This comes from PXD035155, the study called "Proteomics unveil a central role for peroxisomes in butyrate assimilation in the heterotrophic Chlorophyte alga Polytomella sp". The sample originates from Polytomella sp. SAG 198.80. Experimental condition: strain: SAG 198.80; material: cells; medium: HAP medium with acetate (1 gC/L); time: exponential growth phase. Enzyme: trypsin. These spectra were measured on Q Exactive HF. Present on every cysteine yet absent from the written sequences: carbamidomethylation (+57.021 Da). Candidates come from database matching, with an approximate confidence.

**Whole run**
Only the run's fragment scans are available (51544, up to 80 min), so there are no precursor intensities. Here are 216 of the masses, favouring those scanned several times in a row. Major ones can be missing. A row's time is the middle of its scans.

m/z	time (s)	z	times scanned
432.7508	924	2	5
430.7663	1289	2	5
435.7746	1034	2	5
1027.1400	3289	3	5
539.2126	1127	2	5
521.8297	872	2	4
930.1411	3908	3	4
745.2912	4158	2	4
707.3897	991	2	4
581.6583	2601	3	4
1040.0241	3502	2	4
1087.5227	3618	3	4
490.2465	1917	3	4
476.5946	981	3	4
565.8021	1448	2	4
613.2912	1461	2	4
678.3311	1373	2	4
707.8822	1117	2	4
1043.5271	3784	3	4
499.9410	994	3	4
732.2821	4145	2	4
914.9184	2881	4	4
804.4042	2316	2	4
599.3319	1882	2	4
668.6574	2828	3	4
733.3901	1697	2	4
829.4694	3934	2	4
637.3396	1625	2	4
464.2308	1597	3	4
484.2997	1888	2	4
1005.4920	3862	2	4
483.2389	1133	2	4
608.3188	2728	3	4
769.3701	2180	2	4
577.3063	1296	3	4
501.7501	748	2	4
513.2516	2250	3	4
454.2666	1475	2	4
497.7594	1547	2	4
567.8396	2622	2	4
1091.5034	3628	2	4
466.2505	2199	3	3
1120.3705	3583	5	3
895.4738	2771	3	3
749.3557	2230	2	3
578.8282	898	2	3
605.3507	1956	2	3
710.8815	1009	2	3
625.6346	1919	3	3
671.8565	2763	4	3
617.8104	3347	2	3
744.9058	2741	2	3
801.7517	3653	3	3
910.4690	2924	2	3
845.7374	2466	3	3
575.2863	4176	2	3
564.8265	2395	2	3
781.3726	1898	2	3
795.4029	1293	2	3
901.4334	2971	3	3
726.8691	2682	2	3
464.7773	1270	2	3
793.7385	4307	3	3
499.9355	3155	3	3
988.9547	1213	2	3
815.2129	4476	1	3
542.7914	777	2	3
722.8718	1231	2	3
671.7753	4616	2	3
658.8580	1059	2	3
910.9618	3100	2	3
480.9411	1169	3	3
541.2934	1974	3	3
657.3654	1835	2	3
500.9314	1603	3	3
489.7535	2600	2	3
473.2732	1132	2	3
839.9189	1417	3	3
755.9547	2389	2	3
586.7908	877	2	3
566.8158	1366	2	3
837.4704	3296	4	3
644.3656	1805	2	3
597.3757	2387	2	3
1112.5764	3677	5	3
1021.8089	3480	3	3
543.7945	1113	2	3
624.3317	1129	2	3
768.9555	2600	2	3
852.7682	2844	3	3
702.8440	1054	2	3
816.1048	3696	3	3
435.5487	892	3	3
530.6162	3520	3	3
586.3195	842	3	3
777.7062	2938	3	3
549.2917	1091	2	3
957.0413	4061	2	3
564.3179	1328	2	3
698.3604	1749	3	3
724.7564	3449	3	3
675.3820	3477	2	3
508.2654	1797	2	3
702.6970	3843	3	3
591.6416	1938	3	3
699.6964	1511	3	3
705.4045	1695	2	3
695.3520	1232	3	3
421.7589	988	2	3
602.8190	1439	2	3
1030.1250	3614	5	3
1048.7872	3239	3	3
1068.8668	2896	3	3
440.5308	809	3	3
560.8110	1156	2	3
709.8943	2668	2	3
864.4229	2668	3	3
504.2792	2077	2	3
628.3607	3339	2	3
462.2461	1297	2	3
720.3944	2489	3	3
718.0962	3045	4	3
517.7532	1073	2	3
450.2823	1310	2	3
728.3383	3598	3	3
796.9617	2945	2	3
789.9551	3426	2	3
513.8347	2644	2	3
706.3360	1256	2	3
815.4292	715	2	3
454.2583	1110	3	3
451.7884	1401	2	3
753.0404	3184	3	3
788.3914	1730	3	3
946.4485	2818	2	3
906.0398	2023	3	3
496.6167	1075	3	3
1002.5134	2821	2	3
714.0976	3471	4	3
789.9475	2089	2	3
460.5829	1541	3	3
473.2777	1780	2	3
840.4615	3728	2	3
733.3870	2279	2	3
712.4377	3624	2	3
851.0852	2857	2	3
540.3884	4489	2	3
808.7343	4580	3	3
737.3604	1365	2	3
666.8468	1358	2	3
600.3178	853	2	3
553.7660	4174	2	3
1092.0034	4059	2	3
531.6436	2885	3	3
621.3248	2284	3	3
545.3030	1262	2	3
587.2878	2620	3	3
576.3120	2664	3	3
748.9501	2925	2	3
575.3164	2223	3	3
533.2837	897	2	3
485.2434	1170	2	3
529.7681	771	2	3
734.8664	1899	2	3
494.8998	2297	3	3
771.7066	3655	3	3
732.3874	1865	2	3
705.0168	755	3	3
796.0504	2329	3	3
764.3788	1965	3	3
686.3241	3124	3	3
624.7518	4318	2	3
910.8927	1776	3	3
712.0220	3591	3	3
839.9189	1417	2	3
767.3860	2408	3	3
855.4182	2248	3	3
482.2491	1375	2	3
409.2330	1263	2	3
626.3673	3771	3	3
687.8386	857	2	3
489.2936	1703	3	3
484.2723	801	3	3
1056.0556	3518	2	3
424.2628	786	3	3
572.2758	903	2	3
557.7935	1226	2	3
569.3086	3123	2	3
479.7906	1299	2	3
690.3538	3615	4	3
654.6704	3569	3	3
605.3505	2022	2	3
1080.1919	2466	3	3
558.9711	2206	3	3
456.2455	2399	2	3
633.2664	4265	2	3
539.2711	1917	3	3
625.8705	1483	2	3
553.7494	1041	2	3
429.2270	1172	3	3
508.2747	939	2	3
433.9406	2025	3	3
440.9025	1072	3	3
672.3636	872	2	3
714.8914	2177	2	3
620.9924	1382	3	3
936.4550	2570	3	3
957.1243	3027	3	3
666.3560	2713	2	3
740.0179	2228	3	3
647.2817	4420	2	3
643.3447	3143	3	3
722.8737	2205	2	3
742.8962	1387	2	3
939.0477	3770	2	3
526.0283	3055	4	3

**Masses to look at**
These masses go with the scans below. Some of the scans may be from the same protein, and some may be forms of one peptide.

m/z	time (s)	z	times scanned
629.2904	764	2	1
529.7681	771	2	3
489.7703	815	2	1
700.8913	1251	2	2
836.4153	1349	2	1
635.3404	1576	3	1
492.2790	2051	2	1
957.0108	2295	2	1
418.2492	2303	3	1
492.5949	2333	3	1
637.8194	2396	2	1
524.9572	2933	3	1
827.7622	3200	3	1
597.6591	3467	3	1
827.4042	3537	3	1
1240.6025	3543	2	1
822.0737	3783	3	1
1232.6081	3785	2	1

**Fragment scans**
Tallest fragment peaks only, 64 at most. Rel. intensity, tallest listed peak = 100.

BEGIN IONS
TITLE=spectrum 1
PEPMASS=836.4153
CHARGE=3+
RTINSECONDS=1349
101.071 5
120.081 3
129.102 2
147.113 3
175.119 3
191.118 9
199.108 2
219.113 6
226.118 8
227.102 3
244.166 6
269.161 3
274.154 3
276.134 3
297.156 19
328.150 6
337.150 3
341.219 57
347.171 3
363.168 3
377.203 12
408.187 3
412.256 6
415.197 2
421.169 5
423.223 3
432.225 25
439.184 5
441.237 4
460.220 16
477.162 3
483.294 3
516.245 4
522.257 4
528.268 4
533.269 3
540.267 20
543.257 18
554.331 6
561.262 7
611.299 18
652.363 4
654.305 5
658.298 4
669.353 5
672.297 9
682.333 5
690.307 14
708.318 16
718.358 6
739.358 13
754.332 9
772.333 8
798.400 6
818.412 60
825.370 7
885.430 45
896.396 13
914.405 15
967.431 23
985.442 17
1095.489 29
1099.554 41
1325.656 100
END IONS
Identified fragments: nothing assigned
Candidates, best first: none found

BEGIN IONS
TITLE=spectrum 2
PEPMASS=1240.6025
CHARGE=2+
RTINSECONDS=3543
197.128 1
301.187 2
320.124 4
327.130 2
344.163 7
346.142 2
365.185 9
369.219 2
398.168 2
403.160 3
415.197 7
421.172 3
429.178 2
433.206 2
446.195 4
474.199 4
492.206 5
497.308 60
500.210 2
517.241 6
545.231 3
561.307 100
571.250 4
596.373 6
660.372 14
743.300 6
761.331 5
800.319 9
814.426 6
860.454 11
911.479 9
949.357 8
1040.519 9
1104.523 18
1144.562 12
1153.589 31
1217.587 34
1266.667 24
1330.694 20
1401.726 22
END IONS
Identified fragments:
365.185,y3 +M[Oxidation]AK
561.307,y5 +PV
660.372,y6 +V
860.454,y8 +AE
1104.523,y10 +ED
1330.694,y12 +LL
1401.726,y13 +A
320.124,b3 +FGD
421.172,b4 +T
492.206,b5 +A
301.187,y3-CH4SO
497.308,y5-CH4SO
596.373,y6-CH4SO
911.479,y9-CH4SO
1040.519,y10-CH4SO
814.426,y15-H2O 2+
403.160,b4-H2O
474.199,b5-H2O
545.231,b6-H2O
197.128,internal VP
344.163,internal PVM[Oxidation]
415.197,internal PVM[Oxidation]A
Candidates, best first:
  FGDTAANTGMLALLEDAEVPVM[Oxidation]AK: strong
From: Mitochondrial carrier protein (PPAR00522_LOCUS7748, A0A7S0UTU9, Polytomella parva)

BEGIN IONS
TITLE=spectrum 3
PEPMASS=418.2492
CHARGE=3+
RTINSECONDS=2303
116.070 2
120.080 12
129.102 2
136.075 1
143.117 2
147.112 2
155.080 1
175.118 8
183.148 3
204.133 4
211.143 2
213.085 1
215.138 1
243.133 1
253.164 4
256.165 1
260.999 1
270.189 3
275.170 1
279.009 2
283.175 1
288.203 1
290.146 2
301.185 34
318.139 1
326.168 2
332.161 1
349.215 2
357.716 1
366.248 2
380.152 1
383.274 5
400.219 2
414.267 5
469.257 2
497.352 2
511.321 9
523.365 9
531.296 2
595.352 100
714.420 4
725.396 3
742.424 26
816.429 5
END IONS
Identified fragments:
147.112,y1 +K
204.133,y2 +G
301.185,y3 +P
414.267,y4 +L
511.321,y5 +P
256.165,y5 2+
270.189,b2 +LR
383.274,b3 +L
595.352,b5 +PD
742.424,b6 +F
129.102,y1-H2O
283.175,y3-H2O
253.164,b2-NH3
366.248,b3-NH3
725.396,b6-NH3
155.080,internal PG
183.148,internal LP-CO
211.143,internal LP
213.085,internal PD
326.168,internal LPD
120.080,F immonium
Candidates, best first:
  LRLPDFPLPGK: very strong
From: Acyl-[acyl-carrier-protein] hydrolase (PPAR00522_LOCUS1074, A0A7S0UJQ0, Polytomella parva)

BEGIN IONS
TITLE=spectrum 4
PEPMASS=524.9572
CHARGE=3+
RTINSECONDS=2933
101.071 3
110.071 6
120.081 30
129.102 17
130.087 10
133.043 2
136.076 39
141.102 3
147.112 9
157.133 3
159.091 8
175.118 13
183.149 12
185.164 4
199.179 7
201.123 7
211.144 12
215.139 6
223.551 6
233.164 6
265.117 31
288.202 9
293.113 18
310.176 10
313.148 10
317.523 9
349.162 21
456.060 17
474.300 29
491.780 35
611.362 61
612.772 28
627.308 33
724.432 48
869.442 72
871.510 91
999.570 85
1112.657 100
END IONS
Identified fragments:
175.118,y1 +R
288.202,y2 +I
474.300,y4 +SV
611.362,y5 +H
871.510,y7 +FL
999.570,y8 +Q
1112.657,y9 +L
293.113,b2 +YE
491.780,y8-NH3 2+
265.117,a2
183.149,internal PL-CO
211.144,internal PL
101.071,Q immonium
110.071,H immonium
120.081,F immonium
136.076,Y immonium
Candidates, best first:
  YEAPLQFLHSVIR: very strong
From: Acyl-[acyl-carrier-protein] hydrolase (PPAR00522_LOCUS1074, A0A7S0UJQ0, Polytomella parva)

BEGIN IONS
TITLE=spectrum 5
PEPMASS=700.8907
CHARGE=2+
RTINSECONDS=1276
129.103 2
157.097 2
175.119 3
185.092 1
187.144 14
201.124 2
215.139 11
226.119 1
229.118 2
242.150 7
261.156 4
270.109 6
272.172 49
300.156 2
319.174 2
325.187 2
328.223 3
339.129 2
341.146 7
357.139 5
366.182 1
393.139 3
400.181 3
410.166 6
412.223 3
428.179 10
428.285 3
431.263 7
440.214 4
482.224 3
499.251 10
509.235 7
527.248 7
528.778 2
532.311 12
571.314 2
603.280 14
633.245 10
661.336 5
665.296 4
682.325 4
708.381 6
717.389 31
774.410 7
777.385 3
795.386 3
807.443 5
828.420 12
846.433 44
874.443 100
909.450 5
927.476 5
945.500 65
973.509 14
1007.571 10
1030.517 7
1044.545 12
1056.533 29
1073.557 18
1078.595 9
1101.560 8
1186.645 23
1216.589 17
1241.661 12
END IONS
Identified fragments:
261.156,y2 +NK
431.263,y4 +GL
532.311,y5 +T
717.389,y7 +GQ
846.433,y8 +E
945.500,y9 +V
1073.557,y10 +Q
1186.645,y11 +L
215.139,b2 +TI
328.223,b3 +L
129.103,y1-H2O
828.420,y8-H2O
1056.533,y10-NH3
187.144,a2
201.124,internal VE-CO
229.118,internal VE
242.150,internal LQ
Candidates, best first:
  TILQVEGQTGLNK: very strong
From: Mitochondrial carrier protein (PPAR00522_LOCUS7748, A0A7S0UTU9, Polytomella parva)
Probably co-isolated: SPGDAVPLNYDPR, 2+, precursor 700.84. Ions: y1 175.119, b2 185.092, y2 272.172, b4 357.139, b5 428.179, b6 527.248, y6 777.385, y7 874.443, y8 973.509, y9 1044.545

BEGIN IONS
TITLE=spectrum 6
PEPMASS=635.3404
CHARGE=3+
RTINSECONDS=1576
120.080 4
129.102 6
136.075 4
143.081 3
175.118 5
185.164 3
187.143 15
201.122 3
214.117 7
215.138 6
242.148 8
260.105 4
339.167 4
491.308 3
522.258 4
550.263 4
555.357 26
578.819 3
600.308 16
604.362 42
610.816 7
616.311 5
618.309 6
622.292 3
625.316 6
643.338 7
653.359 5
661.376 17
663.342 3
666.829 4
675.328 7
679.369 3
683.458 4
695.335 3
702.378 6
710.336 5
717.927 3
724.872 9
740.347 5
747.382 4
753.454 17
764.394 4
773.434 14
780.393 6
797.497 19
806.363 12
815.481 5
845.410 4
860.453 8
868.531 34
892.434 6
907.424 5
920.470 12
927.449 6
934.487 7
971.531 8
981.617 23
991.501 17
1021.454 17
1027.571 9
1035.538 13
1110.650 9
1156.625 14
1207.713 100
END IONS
Against scan 5, the neutral mass is about 503.23 Da heavier. Shared peaks include scan 5's b2. Shifted by that mass: scan 5's y2 to 764.394 (y6 here), y4 to 934.487 (y8 here), y5 to 1035.538 (y9 here).
Identified fragments:
522.258,y4
764.394,y6 +NK
934.487,y8 +GL
1035.538,y9 +T
610.816,y11 2+ +GQ
675.328,y12 2+ +E
724.872,y13 2+ +V
215.138,b2 +TI
129.102,y1-H2O
860.453,y7-NH3
1156.625,y11-CH4SO
578.819,y11-CH4SO 2+
643.338,y12-CH4SO 2+
666.829,y12-NH3 2+
780.393,y14-NH3 2+
187.143,a2
Candidates, best first:
  TILQVEGQTGLNKLM[Oxidation]DK: very strong
From: Mitochondrial carrier protein (PPAR00522_LOCUS7748, A0A7S0UTU9, Polytomella parva)

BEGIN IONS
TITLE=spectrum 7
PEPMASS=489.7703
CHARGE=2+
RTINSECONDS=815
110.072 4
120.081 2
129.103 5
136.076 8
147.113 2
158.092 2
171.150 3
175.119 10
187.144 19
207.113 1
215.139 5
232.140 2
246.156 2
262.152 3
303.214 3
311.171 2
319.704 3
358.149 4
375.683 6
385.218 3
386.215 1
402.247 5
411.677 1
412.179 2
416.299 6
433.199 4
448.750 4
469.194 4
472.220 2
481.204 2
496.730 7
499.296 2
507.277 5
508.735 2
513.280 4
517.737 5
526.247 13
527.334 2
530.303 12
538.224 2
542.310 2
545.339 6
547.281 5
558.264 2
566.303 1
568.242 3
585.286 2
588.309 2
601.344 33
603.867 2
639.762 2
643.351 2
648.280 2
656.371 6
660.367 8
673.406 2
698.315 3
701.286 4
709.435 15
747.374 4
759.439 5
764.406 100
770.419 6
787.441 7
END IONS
Identified fragments:
175.119,y1 +R
402.247,y4 +GGI
530.303,y5 +Q
601.344,y6 +A
764.406,y7 +Y
215.139,b2 +TL
158.092,y1-NH3
385.218,y4-NH3
513.280,y5-NH3
747.374,y7-NH3
187.144,a2
136.076,Y immonium
Candidates, best first:
  TLYAQGGIR: very strong
From: Mitochondrial carrier protein (PPAR00522_LOCUS7748, A0A7S0UTU9, Polytomella parva)

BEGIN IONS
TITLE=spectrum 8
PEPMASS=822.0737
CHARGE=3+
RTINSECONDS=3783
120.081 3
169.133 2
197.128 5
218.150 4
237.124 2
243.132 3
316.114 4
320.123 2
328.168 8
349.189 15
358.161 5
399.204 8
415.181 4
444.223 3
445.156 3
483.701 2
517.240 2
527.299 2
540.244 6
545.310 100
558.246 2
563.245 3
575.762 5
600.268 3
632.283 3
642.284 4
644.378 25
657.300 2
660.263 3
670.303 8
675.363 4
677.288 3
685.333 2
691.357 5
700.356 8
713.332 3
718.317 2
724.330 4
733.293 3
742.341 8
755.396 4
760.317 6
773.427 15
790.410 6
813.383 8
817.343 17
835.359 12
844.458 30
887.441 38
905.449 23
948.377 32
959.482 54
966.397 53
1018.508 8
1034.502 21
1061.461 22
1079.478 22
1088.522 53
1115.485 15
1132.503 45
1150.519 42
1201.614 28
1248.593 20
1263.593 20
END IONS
Relative to scan 2, this peptide measures about 15.99 Da lighter. Shared peaks include that scan's b3. Shifted by that mass: scan 2's y3 to 349.189, y5 to 545.310, y6 to 644.378, y8 to 844.458, y10 to 1088.522.
Identified fragments:
218.150,y2 +AK
349.189,y3 +M
545.310,y5 +PV
644.378,y6 +V
773.427,y7 +E
844.458,y8 +A
959.482,y9 +D
1088.522,y10 +E
1201.614,y11 +L
320.123,b3 +FGD
563.245,b6 +TAA
677.288,b7 +N
835.359,b9 +TG
966.397,b10 +M
1079.478,b11 +L
1150.519,b12 +A
1263.593,b13 +L
660.263,b7-NH3
760.317,b8-H2O
817.343,b9-H2O
948.377,b10-H2O
1061.461,b11-H2O
1132.503,b12-H2O
169.133,internal VP-CO
197.128,internal VP
243.132,internal LE
316.114,internal EDA
328.168,internal PVM
358.161,internal LED
399.204,internal PVMA
415.181,internal DAEV
445.156,internal EDAE
120.081,F immonium
Candidates, best first:
  FGDTAANTGMLALLEDAEVPVMAK: very strong
From: Mitochondrial carrier protein (PPAR00522_LOCUS7748, A0A7S0UTU9, Polytomella parva)

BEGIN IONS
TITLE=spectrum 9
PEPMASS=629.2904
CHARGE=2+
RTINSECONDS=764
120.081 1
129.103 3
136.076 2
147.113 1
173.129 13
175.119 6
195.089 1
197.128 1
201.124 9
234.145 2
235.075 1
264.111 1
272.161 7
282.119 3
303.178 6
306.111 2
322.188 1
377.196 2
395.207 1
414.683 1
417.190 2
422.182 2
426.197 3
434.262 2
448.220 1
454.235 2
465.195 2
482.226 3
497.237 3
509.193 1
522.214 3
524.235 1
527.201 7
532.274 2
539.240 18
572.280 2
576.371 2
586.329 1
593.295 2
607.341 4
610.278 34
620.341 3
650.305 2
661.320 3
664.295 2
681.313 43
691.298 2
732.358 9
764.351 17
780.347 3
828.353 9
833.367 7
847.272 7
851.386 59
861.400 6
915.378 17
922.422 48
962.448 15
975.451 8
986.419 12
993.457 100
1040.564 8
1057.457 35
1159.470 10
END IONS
Identified fragments:
175.119,y1 +R
322.188,y2 +F
539.240,y4 +GC
610.278,y5 +A
681.313,y6 +A
828.353,y7 +M[Oxidation]
414.683,y7 2+
915.378,y8 +S
986.419,y9 +A
1057.457,y10 +A
201.124,b2 +TV
272.161,b3 +A
465.195,y3-NH3
522.214,y4-NH3
664.295,y6-NH3
764.351,y7-CH4SO
851.386,y8-CH4SO
922.422,y9-CH4SO
993.457,y10-CH4SO
173.129,a2
306.111,internal ASM[Oxidation]
120.081,F immonium
Candidates, best first:
  TVAASM[Oxidation]AAGCFR: very strong
From: Mitochondrial carrier protein (PPAR00522_LOCUS7748, A0A7S0UTU9, Polytomella parva)

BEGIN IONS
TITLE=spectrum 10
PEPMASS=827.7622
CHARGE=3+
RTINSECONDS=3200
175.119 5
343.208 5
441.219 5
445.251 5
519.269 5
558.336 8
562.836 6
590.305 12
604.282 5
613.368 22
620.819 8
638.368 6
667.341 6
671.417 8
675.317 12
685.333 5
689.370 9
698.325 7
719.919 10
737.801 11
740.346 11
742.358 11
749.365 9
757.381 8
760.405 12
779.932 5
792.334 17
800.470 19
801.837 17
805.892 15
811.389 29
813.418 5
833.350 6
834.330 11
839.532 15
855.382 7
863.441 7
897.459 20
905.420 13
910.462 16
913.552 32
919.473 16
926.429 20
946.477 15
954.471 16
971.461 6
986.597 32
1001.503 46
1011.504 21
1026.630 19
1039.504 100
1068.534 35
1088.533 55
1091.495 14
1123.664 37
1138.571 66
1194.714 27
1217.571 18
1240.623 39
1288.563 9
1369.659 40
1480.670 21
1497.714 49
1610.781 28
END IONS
Identified fragments:
175.119,y1 +R
519.269,y4 +TWG
590.305,y5 +A
689.370,y6 +V
760.405,y7 +A
897.459,y8 +H
1011.504,y9 +N
1068.534,y10 +G
1240.623,y12 +TA
620.819,y12 2+
1369.659,y13 +E
685.333,y13 2+
1497.714,y14 +Q
749.365,y14 2+
1610.781,y15 +L
805.892,y15 2+
919.473,y17 2+ +NL
1480.670,y14-NH3
740.346,y14-H2O 2+
910.462,y17-H2O 2+
946.477,y18-NH3 2+
1138.571,y22-NH3 2+
Candidates, best first:
  TSIGTIANLLQETAGNHAVATWGR: very strong
From: Acyl-[acyl-carrier-protein] hydrolase (PPAR00522_LOCUS1074, A0A7S0UJQ0, Polytomella parva)

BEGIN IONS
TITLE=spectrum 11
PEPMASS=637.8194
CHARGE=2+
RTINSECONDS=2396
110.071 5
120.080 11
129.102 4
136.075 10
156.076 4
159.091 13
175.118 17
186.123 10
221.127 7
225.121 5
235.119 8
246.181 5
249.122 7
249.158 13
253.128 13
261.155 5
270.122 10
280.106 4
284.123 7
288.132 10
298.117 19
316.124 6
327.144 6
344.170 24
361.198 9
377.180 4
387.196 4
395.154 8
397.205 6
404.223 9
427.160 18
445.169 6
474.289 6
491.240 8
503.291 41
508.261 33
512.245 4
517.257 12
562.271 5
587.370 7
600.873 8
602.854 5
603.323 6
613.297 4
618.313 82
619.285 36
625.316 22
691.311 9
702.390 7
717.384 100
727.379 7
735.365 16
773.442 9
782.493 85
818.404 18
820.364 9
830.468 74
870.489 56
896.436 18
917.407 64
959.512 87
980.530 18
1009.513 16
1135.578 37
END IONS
Identified fragments:
175.118,y1 +R
404.223,y4 +ATG
503.291,y5 +V
618.313,y6 +D
717.384,y7 +V
830.468,y8 +I
959.512,y9 +E
316.124,b2 +EW
445.169,b3 +E
387.196,y4-NH3
298.117,b2-H2O
427.160,b3-H2O
288.132,a2
159.091,W immonium
Candidates, best first:
  EWEIVDVATGR: very strong
From: Acyl-[acyl-carrier-protein] hydrolase (PPAR00522_LOCUS1074, A0A7S0UJQ0, Polytomella parva)

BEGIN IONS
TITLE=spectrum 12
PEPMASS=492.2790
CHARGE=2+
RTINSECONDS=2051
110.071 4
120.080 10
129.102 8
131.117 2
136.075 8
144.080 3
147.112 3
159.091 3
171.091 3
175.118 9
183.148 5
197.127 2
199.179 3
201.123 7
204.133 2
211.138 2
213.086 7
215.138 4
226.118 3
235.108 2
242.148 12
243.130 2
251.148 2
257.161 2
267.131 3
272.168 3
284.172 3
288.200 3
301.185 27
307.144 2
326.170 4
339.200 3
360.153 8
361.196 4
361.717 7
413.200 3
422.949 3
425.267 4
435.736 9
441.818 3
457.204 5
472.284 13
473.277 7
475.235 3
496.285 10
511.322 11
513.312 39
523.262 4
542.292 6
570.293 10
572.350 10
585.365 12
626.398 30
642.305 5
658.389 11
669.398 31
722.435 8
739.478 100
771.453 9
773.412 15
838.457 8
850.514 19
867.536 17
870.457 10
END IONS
Against scan 3, this peptide measures about 269.18 Da lighter. The peaks in common include that scan's y1, y2, y3 and y5. Shifted by that mass: that scan's b5 to 326.170 (b3 here).
Identified fragments:
147.112,y1 +K
204.133,y2 +G
301.185,y3 +P
511.322,y5 +PL
658.389,y6 +F
773.412,y7 +D
435.736,y8 2+ +P
326.170,b3 +LPD
570.293,b5 +FP
129.102,y1-H2O
183.148,a2
542.292,a5
120.080,F immonium
Candidates, best first:
  LPDFPLPGK: very strong
From: Acyl-[acyl-carrier-protein] hydrolase (PPAR00522_LOCUS1074, A0A7S0UJQ0, Polytomella parva)

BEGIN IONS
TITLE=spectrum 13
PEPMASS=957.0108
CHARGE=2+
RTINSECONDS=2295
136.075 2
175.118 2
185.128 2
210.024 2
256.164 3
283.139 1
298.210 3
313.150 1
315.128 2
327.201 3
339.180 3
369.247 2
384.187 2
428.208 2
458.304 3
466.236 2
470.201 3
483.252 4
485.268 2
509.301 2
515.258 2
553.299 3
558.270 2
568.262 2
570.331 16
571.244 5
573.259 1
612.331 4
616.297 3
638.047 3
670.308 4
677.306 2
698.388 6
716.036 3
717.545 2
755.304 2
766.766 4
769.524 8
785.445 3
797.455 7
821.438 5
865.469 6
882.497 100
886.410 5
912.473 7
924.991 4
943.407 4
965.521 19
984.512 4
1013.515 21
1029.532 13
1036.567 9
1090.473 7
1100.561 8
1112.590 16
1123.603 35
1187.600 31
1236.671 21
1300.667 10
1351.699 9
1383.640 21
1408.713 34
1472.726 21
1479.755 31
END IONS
Identified fragments:
175.118,y1 +R
458.304,y4 +ALV
785.445,y7 +PTE
882.497,y8 +P
1029.532,y9 +M[Oxidation]
1100.561,y10 +A
1187.600,y11 +S
1472.726,y14 +GDL
185.128,b2 +LA
298.210,b3 +I
369.247,b4 +A
612.331,b7 +AGD
1036.567,y10-CH4SO
1123.603,y11-CH4SO
865.469,b10-H2O
256.164,internal AIA
315.128,internal AAGD
327.201,internal AIAA
Candidates, best first:
  LAIAAGDLSAM[Oxidation]PPTEALVR selected as M+1: very strong
From: Peptidase M1 leukotriene A4 hydrolase/aminopeptidase C-terminal domain-containing protein (PPAR00522_LOCUS21835, A0A7S0VL87, Polytomella parva)

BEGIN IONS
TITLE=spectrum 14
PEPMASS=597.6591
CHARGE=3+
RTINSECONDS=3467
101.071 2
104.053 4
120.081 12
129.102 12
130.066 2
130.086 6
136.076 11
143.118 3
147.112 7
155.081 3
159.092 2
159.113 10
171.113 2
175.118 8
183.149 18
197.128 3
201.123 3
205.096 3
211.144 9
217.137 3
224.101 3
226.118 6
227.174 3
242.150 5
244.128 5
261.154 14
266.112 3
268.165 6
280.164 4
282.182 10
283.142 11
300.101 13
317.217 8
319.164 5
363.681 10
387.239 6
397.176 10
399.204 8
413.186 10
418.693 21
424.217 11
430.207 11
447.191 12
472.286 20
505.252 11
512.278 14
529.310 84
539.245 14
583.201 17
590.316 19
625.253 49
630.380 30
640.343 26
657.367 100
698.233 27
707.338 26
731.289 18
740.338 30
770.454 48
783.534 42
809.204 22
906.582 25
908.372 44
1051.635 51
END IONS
Identified fragments:
175.118,y1 +R
472.286,y4 +PLS
529.310,y5 +G
657.367,y6 +Q
770.454,y7 +L
1051.635,y10 +PAL
740.338,b6
512.278,y5-NH3
640.343,y6-NH3
283.142,a2
155.081,internal GP
183.149,internal LP-CO
201.123,internal LS
211.144,internal LP
227.174,internal LL
242.150,internal LQ
268.165,internal GPL
282.182,internal LPA
399.204,internal GMLP
101.071,Q immonium
104.053,M immonium
120.081,F immonium
136.076,Y immonium
Candidates, best first:
  FYQGMLPALLQGPLSR: strong
From: Mitochondrial carrier protein (PPAR00522_LOCUS7748, A0A7S0UTU9, Polytomella parva)

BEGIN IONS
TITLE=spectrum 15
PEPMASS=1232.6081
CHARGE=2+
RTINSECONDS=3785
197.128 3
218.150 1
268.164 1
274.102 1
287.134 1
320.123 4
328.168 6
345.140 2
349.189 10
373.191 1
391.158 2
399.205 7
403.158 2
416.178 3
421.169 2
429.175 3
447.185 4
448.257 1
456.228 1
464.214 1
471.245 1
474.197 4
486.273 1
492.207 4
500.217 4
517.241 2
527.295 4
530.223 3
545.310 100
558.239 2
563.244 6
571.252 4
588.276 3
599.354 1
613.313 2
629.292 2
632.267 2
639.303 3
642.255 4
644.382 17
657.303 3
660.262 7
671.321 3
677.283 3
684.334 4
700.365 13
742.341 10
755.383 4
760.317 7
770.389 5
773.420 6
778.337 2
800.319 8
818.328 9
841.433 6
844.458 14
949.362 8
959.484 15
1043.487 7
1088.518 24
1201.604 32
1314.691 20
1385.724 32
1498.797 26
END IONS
The same neutral mass as scan 8, at another charge and at about the same time. Recurring here: scan 8's y3, y5, y6, y7, y8, y9, y10 and y11.
Identified fragments:
218.150,y2 +AK
349.189,y3 +M
448.257,y4 +V
545.310,y5 +P
644.382,y6 +V
773.420,y7 +E
844.458,y8 +A
959.484,y9 +D
1088.518,y10 +E
1201.604,y11 +L
1314.691,y12 +L
1385.724,y13 +A
320.123,b3 +FGD
421.169,b4 +T
492.207,b5 +A
563.244,b6 +A
677.283,b7 +N
778.337,b8 +T
403.158,b4-H2O
474.197,b5-H2O
660.262,b7-NH3
760.317,b8-H2O
818.328,b9-NH3
949.362,b10-NH3
464.214,a5
197.128,internal VP
274.102,internal GDT
287.134,internal ANT
328.168,internal PVM
345.140,internal GDTA
373.191,internal GMLA
399.205,internal PVMA
471.245,internal LLED
Candidates, best first:
  FGDTAANTGMLALLEDAEVPVMAK: very strong
From: Mitochondrial carrier protein (PPAR00522_LOCUS7748, A0A7S0UTU9, Polytomella parva)

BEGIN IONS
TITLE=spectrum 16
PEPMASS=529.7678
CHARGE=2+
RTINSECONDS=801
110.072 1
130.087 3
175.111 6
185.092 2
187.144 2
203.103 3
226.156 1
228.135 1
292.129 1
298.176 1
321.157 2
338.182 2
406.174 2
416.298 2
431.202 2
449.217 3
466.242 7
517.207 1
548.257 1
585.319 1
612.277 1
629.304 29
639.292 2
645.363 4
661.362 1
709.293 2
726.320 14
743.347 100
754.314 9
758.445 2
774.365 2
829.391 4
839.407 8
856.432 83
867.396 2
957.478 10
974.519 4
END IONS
Identified fragments:
338.182,y2 +YR
466.242,y3 +Q
629.304,y4 +Y
743.347,y5 +N
856.432,y6 +I
957.478,y7 +T
203.103,b2 +TT
321.157,y2-NH3
449.217,y3-NH3
612.277,y4-NH3
726.320,y5-NH3
839.407,y6-NH3
185.092,b2-H2O
298.176,b3-H2O
867.396,b7-NH3
228.135,internal IN
292.129,internal YQ
406.174,internal NYQ
Candidates, best first:
  TTINYQYR: very strong
From: Mitochondrial carrier protein (PPAR00522_LOCUS7748, A0A7S0UTU9, Polytomella parva)

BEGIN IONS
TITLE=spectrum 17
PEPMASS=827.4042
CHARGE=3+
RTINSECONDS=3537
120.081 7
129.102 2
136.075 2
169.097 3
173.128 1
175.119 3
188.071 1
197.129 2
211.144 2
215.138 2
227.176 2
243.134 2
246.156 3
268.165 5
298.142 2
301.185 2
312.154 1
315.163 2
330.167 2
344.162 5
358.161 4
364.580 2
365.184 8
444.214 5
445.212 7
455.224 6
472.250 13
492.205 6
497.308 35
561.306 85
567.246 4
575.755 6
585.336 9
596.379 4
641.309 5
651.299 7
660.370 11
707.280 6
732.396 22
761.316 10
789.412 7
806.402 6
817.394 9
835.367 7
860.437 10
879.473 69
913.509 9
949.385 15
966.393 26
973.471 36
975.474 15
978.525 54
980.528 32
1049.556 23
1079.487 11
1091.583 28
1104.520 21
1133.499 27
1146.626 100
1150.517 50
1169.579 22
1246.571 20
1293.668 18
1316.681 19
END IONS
Same neutral mass as scan 2, in a different charge state and at about the same time. The peaks in common include scan 2's b5, y3, y5, y6 and y10.
Identified fragments:
365.184,y3 +M[Oxidation]AK
561.306,y5 +PV
660.370,y6 +V
789.412,y7 +E
975.474,y9 +DA
1104.520,y10 +E
492.205,b5
835.367,b9
966.393,b10 +M
1079.487,b11 +L
1150.517,b12 +A
129.102,y1-H2O
301.185,y3-CH4SO
497.308,y5-CH4SO
596.379,y6-CH4SO
761.316,b8-NH3
949.385,b10-NH3
1133.499,b12-NH3
1246.571,b13-NH3
344.162,internal PVM[Oxidation]
358.161,internal LED
120.081,F immonium
Candidates, best first:
  FGDTAANTGMLALLEDAEVPVM[Oxidation]AK: strong
From: Mitochondrial carrier protein (PPAR00522_LOCUS7748, A0A7S0UTU9, Polytomella parva)

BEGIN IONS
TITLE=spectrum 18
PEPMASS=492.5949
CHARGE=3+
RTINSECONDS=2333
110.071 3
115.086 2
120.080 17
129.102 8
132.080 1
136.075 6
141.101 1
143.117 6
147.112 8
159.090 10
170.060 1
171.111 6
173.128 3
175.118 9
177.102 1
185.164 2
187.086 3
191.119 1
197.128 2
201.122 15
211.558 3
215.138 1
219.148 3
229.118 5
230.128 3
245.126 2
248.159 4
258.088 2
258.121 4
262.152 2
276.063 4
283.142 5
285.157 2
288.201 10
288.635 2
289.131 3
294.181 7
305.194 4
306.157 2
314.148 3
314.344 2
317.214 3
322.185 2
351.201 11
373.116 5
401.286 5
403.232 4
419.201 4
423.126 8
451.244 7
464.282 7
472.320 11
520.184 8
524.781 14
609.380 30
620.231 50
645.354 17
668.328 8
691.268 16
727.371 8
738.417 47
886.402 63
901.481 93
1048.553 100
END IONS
Identified fragments:
175.118,y1 +R
288.201,y2 +L
401.286,y3 +L
472.320,y4 +A
609.380,y5 +H
305.194,y5 2+
738.417,y6 +E
901.481,y7 +Y
451.244,y7 2+
1048.553,y8 +F
524.781,y8 2+
171.111,b2 +VA
143.117,a2
230.128,internal AW-CO
258.121,internal AW
322.185,internal HAL
110.071,H immonium
120.080,F immonium
136.075,Y immonium
159.090,W immonium
Candidates, best first:
  VAAWFYEHALLR: very strong
From: Uncharacterized protein (PPAR00522_LOCUS2250, A0A7S0UL87, Polytomella parva)

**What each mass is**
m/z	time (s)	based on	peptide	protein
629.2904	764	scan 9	TVAASM[Oxidation]AAGCFR	Mitochondrial carrier protein (A0A7S0UTU9)
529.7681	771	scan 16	TTINYQYR	Mitochondrial carrier protein (A0A7S0UTU9)
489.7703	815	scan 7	TLYAQGGIR	Mitochondrial carrier protein (A0A7S0UTU9)
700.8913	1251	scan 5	TILQVEGQTGLNK	Mitochondrial carrier protein (A0A7S0UTU9)
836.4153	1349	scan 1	unknown	-
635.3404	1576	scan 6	TILQVEGQTGLNKLM[Oxidation]DK	Mitochondrial carrier protein (A0A7S0UTU9)
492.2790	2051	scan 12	LPDFPLPGK	Acyl-[acyl-carrier-protein] hydrolase (A0A7S0UJQ0)
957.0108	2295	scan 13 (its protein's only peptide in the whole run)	LAIAAGDLSAM[Oxidation]PPTEALVR selected as M+1	Peptidase M1 leukotriene A4 hydrolase/aminopeptidase C-terminal domain-containing protein (A0A7S0VL87) (rests on one peptide)
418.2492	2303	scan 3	LRLPDFPLPGK	Acyl-[acyl-carrier-protein] hydrolase (A0A7S0UJQ0)
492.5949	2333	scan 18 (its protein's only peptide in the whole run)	VAAWFYEHALLR	Uncharacterized protein (A0A7S0UL87) (rests on one peptide)
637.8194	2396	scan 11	EWEIVDVATGR	Acyl-[acyl-carrier-protein] hydrolase (A0A7S0UJQ0)
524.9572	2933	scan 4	YEAPLQFLHSVIR	Acyl-[acyl-carrier-protein] hydrolase (A0A7S0UJQ0)
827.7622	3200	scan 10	TSIGTIANLLQETAGNHAVATWGR	Acyl-[acyl-carrier-protein] hydrolase (A0A7S0UJQ0)
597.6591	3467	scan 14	FYQGMLPALLQGPLSR	Mitochondrial carrier protein (A0A7S0UTU9)
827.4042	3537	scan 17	FGDTAANTGMLALLEDAEVPVM[Oxidation]AK	Mitochondrial carrier protein (A0A7S0UTU9)
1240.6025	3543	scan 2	FGDTAANTGMLALLEDAEVPVM[Oxidation]AK	Mitochondrial carrier protein (A0A7S0UTU9)
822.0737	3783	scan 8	FGDTAANTGMLALLEDAEVPVMAK	Mitochondrial carrier protein (A0A7S0UTU9)
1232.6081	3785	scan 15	FGDTAANTGMLALLEDAEVPVMAK	Mitochondrial carrier protein (A0A7S0UTU9)

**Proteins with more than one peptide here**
- Scans 2, 5, 6, 7, 8, 9, 14, 15, 16 and 17: 7 peptides of Mitochondrial carrier protein (PPAR00522_LOCUS7748, A0A7S0UTU9, Polytomella parva). These scans cover residues 133-140, 151-159, 161-212 and 223-239 of its 386 residues.
- Scans 3, 4, 10, 11 and 12: 5 peptides of Acyl-[acyl-carrier-protein] hydrolase (PPAR00522_LOCUS1074, A0A7S0UJQ0, Polytomella parva). These scans cover residues 126-149, 201-211, 260-270 and 392-404 of its 429 residues.